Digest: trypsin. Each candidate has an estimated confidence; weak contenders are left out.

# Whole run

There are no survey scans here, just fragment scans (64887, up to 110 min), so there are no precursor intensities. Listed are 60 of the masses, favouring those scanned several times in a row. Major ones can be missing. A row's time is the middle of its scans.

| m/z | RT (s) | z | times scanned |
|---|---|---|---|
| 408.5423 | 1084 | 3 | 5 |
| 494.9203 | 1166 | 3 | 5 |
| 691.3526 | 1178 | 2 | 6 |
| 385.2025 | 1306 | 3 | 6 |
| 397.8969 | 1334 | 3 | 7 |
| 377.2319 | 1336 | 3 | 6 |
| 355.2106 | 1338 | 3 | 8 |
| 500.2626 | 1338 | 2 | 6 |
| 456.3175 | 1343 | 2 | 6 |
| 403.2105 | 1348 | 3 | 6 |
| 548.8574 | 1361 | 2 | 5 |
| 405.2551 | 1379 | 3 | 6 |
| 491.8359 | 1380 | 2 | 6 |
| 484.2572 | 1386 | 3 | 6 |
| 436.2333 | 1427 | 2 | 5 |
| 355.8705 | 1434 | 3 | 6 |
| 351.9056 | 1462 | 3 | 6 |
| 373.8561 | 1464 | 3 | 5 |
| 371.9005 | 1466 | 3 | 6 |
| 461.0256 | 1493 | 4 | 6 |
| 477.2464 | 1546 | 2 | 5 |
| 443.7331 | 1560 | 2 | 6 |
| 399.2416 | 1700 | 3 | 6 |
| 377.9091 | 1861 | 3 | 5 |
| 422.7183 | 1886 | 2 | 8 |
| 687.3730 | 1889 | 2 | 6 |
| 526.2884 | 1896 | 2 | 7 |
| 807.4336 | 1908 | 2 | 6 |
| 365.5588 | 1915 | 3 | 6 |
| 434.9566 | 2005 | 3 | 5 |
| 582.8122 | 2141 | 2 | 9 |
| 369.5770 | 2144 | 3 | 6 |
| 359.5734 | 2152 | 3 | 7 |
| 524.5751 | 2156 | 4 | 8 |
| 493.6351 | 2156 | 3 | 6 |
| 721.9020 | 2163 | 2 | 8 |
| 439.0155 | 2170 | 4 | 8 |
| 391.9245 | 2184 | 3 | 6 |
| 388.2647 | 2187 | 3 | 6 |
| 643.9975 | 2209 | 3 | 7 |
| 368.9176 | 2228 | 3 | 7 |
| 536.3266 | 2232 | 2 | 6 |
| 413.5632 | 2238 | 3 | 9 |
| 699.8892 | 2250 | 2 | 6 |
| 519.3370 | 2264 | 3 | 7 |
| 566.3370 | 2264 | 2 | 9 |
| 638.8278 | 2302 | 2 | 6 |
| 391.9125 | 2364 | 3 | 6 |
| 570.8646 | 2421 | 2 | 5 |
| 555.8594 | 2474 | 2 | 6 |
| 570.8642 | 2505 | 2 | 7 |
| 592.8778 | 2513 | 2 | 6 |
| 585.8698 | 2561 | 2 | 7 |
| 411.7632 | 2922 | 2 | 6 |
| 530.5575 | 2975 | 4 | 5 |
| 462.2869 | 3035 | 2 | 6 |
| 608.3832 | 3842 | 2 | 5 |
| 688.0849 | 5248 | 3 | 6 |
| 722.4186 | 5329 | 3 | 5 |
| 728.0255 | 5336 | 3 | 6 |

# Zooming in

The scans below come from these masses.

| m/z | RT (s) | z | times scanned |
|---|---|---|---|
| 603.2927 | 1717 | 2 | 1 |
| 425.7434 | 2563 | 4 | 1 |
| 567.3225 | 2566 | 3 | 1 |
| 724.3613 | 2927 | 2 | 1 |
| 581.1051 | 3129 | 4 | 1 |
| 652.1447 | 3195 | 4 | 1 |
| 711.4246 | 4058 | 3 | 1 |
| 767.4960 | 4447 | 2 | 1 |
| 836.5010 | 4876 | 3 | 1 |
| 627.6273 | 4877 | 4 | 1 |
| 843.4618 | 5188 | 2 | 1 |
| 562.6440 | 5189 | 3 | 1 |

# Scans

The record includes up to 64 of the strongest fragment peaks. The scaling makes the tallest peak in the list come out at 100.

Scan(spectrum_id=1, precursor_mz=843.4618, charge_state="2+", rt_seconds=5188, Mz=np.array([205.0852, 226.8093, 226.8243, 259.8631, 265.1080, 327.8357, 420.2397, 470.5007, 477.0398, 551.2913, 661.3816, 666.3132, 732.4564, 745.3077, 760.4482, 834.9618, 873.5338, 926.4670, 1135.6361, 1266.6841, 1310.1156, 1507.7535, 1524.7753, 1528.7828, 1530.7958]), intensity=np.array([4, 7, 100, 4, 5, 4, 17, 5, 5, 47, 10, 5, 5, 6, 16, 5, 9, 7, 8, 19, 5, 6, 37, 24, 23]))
Sequences that fit:
#1 [+304.2071]-DQLVLFDFGATR | almost certain, 99%
Explained peaks:
551.2913 → y_5+
1266.6841 → y_11+
420.2397 → b_1+
760.4482 → b_4+
661.3816 → b_3+
873.5338 → b_5+
1135.6361 → b_7+
926.4670 → y_8+
666.3132 → y_6+
732.4564 → a_4+

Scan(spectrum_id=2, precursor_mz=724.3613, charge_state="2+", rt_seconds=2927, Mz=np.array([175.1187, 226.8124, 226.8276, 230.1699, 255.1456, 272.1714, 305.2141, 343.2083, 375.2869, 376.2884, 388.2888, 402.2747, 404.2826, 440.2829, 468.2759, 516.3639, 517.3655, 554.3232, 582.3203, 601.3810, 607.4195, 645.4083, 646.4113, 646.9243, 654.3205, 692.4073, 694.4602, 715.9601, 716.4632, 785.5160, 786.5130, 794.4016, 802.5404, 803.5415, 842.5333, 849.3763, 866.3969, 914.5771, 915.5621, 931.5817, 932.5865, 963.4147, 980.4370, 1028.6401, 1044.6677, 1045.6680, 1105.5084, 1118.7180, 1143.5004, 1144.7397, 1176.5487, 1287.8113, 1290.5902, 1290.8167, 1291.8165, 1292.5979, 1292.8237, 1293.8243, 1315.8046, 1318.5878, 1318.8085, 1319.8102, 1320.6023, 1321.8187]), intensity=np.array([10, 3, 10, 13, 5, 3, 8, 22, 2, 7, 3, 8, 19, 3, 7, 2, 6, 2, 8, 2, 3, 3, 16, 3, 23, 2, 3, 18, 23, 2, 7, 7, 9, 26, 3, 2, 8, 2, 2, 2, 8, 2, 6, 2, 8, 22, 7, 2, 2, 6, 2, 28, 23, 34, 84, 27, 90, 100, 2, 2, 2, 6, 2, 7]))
Sequences that fit:
#1 [+304.2071]-YNPDVD[-18.0106]DAPR | about even, 45%
#2 [+304.2071]-YNPDVDD[-18.0106]APR | about even, 45%
Explained peaks (best match):
654.3205 → y_6+
343.2083 → y_3+
175.1187 → y_1+
305.2141 → tag ion
866.3969 → y_8+
582.3203 → b_2+
468.2759 → b_1+
1105.5084 → b_7+
794.4016 → b_4+
980.4370 → y_9+
255.1456 → y_2-NH3+
440.2829 → a_1+
272.1714 → y_2+
963.4147 → y_9-NH3+
849.3763 → y_8-NH3+
1176.5487 → b_8+
554.3232 → a_2+

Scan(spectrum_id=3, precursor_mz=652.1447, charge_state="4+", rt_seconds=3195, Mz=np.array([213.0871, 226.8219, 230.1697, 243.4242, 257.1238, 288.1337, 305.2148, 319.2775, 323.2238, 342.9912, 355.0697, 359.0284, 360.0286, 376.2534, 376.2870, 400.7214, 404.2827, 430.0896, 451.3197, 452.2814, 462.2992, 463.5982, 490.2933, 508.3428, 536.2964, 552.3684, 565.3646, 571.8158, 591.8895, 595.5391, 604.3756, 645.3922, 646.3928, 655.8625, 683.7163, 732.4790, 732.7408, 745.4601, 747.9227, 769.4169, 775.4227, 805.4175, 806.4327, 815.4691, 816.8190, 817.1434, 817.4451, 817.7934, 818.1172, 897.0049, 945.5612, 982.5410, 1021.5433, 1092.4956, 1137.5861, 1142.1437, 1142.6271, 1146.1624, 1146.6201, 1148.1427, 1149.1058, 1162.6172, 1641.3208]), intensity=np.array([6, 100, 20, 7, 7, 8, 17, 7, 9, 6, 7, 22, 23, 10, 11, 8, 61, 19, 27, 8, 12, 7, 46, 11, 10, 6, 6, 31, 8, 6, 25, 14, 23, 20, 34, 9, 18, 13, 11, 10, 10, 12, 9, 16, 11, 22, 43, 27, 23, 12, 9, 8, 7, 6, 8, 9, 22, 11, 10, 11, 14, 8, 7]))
Sequences that fit:
#1 [+304.2071]-RSHDGLTAPAIAVEK[+304.2071]K[+304.2071] | highly likely, 90%
Explained peaks:
571.8158 → b_8++
451.3197 → y_1+
1142.6271 → b_8+
655.8625 → b_10++
305.2148 → tag ion
747.9227 → b_12++
536.2964 → b_7++
732.4790 → y_8++
591.8895 → y_5++
400.7214 → b_4++

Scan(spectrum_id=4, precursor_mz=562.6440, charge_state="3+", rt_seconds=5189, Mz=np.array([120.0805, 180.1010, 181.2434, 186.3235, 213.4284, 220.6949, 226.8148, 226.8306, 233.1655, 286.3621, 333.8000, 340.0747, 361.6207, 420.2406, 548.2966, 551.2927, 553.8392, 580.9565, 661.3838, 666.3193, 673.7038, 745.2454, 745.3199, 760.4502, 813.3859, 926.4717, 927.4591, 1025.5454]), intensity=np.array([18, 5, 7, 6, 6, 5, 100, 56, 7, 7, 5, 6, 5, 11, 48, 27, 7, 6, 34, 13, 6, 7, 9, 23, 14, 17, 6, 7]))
Same neutral mass as scan 1, in a different charge state and at about the same time. Shared peaks include scan 1's b_1+, b_3+, b_4+, y_5+, y_6+ and y_8+.
Sequences that fit:
#1 [+304.2071]-DQLVLFDFGATR | almost certain, 99%
Explained peaks:
548.2966 → b_2+
661.3838 → b_3+
551.2927 → y_5+
760.4502 → b_4+
120.0805 → F immonium
926.4717 → y_8+
813.3859 → y_7+
666.3193 → y_6+
420.2406 → b_1+
1025.5454 → y_9+

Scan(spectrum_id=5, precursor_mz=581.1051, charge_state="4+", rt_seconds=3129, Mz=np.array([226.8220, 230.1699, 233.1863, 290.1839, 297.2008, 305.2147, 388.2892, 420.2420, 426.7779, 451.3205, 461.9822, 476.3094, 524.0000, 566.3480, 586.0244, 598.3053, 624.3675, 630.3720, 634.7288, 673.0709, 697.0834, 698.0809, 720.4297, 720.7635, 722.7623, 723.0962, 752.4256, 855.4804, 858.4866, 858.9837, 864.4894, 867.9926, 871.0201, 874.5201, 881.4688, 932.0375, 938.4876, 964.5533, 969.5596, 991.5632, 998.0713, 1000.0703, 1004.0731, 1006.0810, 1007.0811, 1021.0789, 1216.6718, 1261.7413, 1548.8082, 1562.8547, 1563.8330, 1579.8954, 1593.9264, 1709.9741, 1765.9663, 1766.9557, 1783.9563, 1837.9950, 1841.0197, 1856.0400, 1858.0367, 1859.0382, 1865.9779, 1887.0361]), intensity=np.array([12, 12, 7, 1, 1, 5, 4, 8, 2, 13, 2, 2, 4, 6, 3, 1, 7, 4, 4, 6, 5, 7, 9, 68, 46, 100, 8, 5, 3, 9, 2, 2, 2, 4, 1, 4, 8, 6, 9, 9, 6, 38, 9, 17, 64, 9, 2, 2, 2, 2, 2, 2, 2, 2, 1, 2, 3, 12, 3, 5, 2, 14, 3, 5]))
Sequences that fit:
#1 [+304.2071]-DK[+304.2071]VK[+304.2071]GEWDK[+304.2071] | highly likely, 90%
Explained peaks:
451.3205 → y_1+
752.4256 → y_3+
420.2420 → b_1+
938.4876 → y_5+
624.3675 → b_8+++
566.3480 → y_2+
305.2147 → tag ion
634.7288 → y_8+++
524.0000 → b_6+++
586.0244 → b_7+++
476.3094 → b_3++
461.9822 → b_4+++
426.7779 → b_2++
881.4688 → y_4+

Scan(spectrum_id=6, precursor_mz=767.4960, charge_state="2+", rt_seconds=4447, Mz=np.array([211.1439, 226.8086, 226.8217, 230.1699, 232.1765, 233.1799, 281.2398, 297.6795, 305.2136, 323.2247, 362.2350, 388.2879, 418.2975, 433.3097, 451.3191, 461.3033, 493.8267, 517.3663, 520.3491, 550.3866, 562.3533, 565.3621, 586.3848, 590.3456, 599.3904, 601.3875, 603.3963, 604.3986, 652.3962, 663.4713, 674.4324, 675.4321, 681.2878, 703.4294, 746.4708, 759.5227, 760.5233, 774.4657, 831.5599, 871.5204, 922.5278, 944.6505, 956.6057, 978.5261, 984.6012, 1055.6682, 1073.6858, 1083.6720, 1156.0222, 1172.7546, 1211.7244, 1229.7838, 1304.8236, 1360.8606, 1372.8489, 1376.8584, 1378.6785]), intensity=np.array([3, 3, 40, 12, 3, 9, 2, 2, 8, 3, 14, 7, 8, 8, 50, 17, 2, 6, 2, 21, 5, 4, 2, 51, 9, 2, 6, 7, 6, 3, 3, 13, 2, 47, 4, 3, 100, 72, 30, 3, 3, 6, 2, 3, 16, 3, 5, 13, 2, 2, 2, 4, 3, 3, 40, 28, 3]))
Sequences that fit:
#1 [+304.2071]-GVEIAPLVK[+304.2071] | almost certain, 99%
Explained peaks:
760.5233 → y_4+
774.4657 → b_5+
590.3456 → b_3+
451.3191 → y_1+
703.4294 → b_4+
831.5599 → y_5+
550.3866 → y_2+
461.3033 → b_2+
984.6012 → b_7+
362.2350 → b_1+
675.4321 → a_4+
1083.6720 → b_8+
305.2136 → tag ion
433.3097 → a_2+
944.6505 → y_6+
1073.6858 → y_7+
562.3533 → a_3+
746.4708 → a_5+
663.4713 → y_3+
1055.6682 → y_7-H2O+
211.1439 → internal-PL
871.5204 → b_6+
956.6057 → a_7+
1172.7546 → y_8+

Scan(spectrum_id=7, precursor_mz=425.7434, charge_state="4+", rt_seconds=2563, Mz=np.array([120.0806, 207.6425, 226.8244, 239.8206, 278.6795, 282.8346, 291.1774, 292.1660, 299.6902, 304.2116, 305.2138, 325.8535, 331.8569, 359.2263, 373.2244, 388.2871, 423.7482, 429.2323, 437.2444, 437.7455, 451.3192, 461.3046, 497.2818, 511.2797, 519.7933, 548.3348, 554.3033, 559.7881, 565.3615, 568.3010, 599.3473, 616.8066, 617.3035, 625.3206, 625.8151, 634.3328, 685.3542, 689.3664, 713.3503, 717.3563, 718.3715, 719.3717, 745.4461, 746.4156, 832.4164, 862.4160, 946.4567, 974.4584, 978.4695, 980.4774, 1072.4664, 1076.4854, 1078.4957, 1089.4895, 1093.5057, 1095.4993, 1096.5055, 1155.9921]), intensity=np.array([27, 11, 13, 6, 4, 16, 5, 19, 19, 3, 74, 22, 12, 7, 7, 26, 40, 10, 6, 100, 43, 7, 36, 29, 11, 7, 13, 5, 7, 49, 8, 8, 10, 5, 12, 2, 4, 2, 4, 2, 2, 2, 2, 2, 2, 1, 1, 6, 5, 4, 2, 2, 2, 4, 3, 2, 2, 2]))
Sequences that fit:
#1 [+304.2071]-HRFEFNNK[+304.2071] | almost certain, 99%
Explained peaks:
437.7455 → b_4++
305.2138 → tag ion
568.3010 → b_6++
451.3192 → y_1+
511.2797 → b_5++
120.0806 → F immonium
299.6902 → b_2++
292.1660 → b_4+++
429.2323 → b_4-NH3++
617.3035 → b_7-NH3++ M+1
616.8066 → b_7-NH3++
548.3348 → y_2-NH3+
373.2244 → b_3++
565.3615 → y_2+
559.7881 → b_6-NH3++
291.1774 → b_2-NH3++
625.3206 → b_7++
745.4461 → b_3+

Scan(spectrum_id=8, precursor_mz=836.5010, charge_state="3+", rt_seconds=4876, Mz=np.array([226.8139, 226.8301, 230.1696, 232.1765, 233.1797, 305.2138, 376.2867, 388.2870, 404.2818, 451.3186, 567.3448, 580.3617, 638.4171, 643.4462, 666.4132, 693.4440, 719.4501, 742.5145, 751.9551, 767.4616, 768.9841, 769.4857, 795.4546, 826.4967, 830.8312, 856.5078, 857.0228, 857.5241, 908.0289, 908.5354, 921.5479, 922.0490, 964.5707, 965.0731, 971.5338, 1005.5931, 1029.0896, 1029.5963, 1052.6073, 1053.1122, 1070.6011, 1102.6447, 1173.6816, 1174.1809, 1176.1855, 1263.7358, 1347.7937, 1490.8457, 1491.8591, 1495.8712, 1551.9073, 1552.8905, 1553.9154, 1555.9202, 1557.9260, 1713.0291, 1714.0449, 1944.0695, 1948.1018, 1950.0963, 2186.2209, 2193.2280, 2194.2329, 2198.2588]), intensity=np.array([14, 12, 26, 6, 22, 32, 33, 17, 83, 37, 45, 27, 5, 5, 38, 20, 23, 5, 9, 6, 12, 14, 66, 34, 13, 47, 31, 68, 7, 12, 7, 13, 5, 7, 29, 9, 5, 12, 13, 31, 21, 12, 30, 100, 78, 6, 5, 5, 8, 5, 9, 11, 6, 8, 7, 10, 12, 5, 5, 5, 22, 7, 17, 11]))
Sequences that fit:
#1 [+304.2071]-VYVEPLK[+304.2071]VDYLEK[+304.2071] | almost certain, 99%
Explained peaks:
404.2818 → b_1+
795.4546 → b_4+
856.5078 → y_4+
567.3448 → b_2+
666.4132 → b_3+
451.3186 → y_1+
826.4967 → b_9++
376.2867 → a_1+
305.2138 → tag ion
857.0228 → y_9++
1053.1122 → y_12++ M+1
971.5338 → y_5+
580.3617 → y_2+
719.4501 → b_7++
1070.6011 → y_6+
693.4440 → y_3+
769.4857 → b_8++ M+1
830.8312 → precursor-NH3+++
922.0490 → y_10++ M+1
1052.6073 → y_12++
1714.0449 → y_9+ M+1
768.9841 → b_8++
908.5354 → b_10++ M+1
1713.0291 → y_9+
751.9551 → y_7++
1005.5931 → b_6+
965.0731 → b_11++ M+1
921.5479 → y_10++
908.0289 → b_10++
767.4616 → a_4+
643.4462 → internal-PLK[+304.2071]
742.5145 → internal-PLK[+304.2071]V
638.4171 → a_3+
964.5707 → b_11++
1029.0896 → b_12++

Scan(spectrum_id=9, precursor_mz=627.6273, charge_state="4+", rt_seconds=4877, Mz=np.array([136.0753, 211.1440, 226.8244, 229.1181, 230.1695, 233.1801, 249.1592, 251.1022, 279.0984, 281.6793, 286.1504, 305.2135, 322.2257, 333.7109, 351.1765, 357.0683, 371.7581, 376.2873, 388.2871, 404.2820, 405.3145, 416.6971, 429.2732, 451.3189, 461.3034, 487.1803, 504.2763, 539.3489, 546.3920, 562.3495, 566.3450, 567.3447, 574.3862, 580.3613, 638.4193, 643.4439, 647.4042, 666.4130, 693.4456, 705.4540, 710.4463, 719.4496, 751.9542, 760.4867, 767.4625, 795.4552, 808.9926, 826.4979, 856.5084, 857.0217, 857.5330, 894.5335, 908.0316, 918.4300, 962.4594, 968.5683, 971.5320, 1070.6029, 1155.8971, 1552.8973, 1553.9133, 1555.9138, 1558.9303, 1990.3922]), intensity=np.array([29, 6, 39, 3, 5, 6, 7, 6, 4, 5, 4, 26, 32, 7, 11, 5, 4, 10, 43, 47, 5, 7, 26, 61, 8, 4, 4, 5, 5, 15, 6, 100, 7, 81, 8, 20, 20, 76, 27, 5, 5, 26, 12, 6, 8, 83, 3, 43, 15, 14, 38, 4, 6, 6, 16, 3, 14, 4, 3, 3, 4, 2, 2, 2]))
Same neutral mass as scan 8, in a different charge state and at about the same time. Recurring here: scan 8's y_1+, y_2+, y_3+, y_4+, y_5+, y_6+, y_7++ and y_9++.
Sequences that fit:
#1 [+304.2071]-VYVEPLK[+304.2071]VDYLEK[+304.2071] | almost certain, 99%
Explained peaks:
567.3447 → b_2+
795.4552 → b_4+
580.3613 → y_2+
666.4130 → b_3+
451.3189 → y_1+
404.2820 → b_1+
826.4979 → b_9++
136.0753 → Y immonium
693.4456 → y_3+
305.2135 → tag ion
719.4496 → b_7++
647.4042 → internal-K[+304.2071]VD
643.4439 → internal-PLK[+304.2071]
856.5084 → y_4+
562.3495 → y_2-H2O+
971.5320 → y_5+
857.0217 → y_9++
751.9542 → y_7++
376.2873 → a_1+
767.4625 → a_4+
638.4193 → a_3+
211.1440 → internal-PL
251.1022 → internal-DY-CO
760.4867 → internal-LK[+304.2071]VD
908.0316 → b_10++
710.4463 → b_7-H2O++
539.3489 → a_2+
281.6793 → y_2-H2O++
546.3920 → internal-LK[+304.2071]
279.0984 → internal-DY
1070.6029 → y_6+
229.1181 → internal-VE

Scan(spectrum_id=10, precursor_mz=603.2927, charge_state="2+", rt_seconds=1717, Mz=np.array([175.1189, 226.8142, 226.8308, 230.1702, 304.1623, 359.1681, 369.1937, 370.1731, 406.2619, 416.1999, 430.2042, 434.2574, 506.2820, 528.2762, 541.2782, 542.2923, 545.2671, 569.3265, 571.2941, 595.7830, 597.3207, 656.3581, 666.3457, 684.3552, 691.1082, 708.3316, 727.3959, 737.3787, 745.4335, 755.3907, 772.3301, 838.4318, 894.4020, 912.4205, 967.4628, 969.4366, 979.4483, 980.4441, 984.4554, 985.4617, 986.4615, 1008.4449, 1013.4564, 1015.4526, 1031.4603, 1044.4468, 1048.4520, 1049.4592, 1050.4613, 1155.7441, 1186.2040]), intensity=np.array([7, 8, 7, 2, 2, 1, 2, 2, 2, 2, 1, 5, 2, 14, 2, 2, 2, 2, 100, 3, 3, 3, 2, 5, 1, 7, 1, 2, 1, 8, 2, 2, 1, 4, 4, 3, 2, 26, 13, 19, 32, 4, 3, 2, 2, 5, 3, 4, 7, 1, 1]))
Sequences that fit:
#1 [+304.2071]-EYSAM[+15.9949]ER | highly likely, 90%
Explained peaks:
571.2941 → precursor-CH4SO++
755.3907 → b_4+
175.1189 → y_1+
708.3316 → y_6-CH4SO+
434.2574 → b_1+
684.3552 → b_3+
597.3207 → b_2+
656.3581 → a_3+
1013.4564 → b_6-H2O+
838.4318 → b_5-CH4SO+
545.2671 → y_5-CH4SO+
569.3265 → a_2+
772.3301 → y_6+
304.1623 → y_2+
666.3457 → b_3-H2O+
1031.4603 → b_6+
737.3787 → b_4-H2O+
406.2619 → a_1+
727.3959 → a_4+

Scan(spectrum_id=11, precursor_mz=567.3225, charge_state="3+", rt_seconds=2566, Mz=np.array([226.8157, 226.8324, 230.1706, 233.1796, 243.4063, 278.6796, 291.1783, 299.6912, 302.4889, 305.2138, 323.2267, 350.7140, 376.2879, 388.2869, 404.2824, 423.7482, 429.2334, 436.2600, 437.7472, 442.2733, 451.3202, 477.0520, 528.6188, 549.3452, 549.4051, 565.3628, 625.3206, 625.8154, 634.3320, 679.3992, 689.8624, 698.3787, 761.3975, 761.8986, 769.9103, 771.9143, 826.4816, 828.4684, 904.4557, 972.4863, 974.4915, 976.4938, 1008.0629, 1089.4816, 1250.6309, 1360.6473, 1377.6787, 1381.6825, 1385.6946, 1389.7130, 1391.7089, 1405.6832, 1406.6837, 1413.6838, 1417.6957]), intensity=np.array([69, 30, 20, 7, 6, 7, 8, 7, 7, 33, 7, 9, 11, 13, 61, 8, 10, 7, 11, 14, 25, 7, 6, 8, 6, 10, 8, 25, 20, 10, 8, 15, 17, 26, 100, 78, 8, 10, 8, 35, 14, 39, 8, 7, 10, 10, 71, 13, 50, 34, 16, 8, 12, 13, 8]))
Same neutral mass as scan 7, at another charge and at about the same time. Shared peaks include scan 7's b_2++, b_4++, b_7++, y_1+ and y_2+.
Sequences that fit:
#1 [+304.2071]-HRFEFNNK[+304.2071] | highly likely, 90%
Explained peaks:
305.2138 → tag ion
451.3202 → y_1+
442.2733 → b_1+
437.7472 → b_4++
679.3992 → y_3+
429.2334 → b_4-NH3++
565.3628 → y_2+
291.1783 → b_2-NH3++
625.3206 → b_7++
826.4816 → y_4+
299.6912 → b_2++

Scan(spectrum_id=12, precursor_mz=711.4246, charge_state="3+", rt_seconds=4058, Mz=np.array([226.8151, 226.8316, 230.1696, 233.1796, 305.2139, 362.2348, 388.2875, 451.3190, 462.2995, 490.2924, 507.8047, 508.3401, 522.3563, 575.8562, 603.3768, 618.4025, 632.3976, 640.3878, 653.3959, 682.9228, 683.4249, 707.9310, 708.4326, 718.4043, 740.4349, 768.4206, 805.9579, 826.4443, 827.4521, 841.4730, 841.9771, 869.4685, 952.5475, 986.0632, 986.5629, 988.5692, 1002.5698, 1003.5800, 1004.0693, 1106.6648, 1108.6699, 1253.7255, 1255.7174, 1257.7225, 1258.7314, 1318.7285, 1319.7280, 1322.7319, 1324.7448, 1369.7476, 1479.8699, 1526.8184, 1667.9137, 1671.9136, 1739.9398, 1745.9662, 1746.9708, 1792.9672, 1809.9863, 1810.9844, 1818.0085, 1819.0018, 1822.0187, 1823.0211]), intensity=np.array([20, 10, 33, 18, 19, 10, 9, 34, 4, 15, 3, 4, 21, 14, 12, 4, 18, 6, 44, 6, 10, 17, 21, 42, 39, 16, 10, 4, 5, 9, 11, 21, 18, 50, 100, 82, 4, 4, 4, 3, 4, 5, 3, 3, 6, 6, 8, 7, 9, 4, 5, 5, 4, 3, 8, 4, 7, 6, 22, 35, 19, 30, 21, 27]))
Sequences that fit:
#1 [+304.2071]-GQLDK[+304.2071]LTDMAK[+304.2071] | almost certain, 99%
Explained peaks:
653.3959 → y_3+
718.4043 → b_4+
740.4349 → b_8++
451.3190 → y_1+
869.4685 → y_5+
522.3563 → y_2+
708.4326 → y_7++ M+1
305.2139 → tag ion
632.3976 → b_6++
707.9310 → y_7++
768.4206 → y_4+
490.2924 → b_2+
575.8562 → b_5++
603.3768 → b_3+
841.9771 → b_10++ M+1
683.4249 → b_7++ M+1
362.2348 → b_1+
805.9579 → b_9++
841.4730 → b_10++
682.9228 → b_7++
1479.8699 → b_8+
462.2995 → a_2+

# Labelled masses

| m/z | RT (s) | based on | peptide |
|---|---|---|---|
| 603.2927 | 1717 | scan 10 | [+304.2071]-EYSAM[+15.9949]ER |
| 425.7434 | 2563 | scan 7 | [+304.2071]-HRFEFNNK[+304.2071] |
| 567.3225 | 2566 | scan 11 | [+304.2071]-HRFEFNNK[+304.2071] |
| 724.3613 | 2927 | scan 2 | [+304.2071]-YNPDVD[-18.0106]DAPR (site uncertain) |
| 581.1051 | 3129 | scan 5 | [+304.2071]-DK[+304.2071]VK[+304.2071]GEWDK[+304.2071] |
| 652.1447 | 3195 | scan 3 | [+304.2071]-RSHDGLTAPAIAVEK[+304.2071]K[+304.2071] |
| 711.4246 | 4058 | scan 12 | [+304.2071]-GQLDK[+304.2071]LTDMAK[+304.2071] |
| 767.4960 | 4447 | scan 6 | [+304.2071]-GVEIAPLVK[+304.2071] |
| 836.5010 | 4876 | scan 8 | [+304.2071]-VYVEPLK[+304.2071]VDYLEK[+304.2071] |
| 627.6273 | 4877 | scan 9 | [+304.2071]-VYVEPLK[+304.2071]VDYLEK[+304.2071] |
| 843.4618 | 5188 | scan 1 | [+304.2071]-DQLVLFDFGATR |
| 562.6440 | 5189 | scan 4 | [+304.2071]-DQLVLFDFGATR |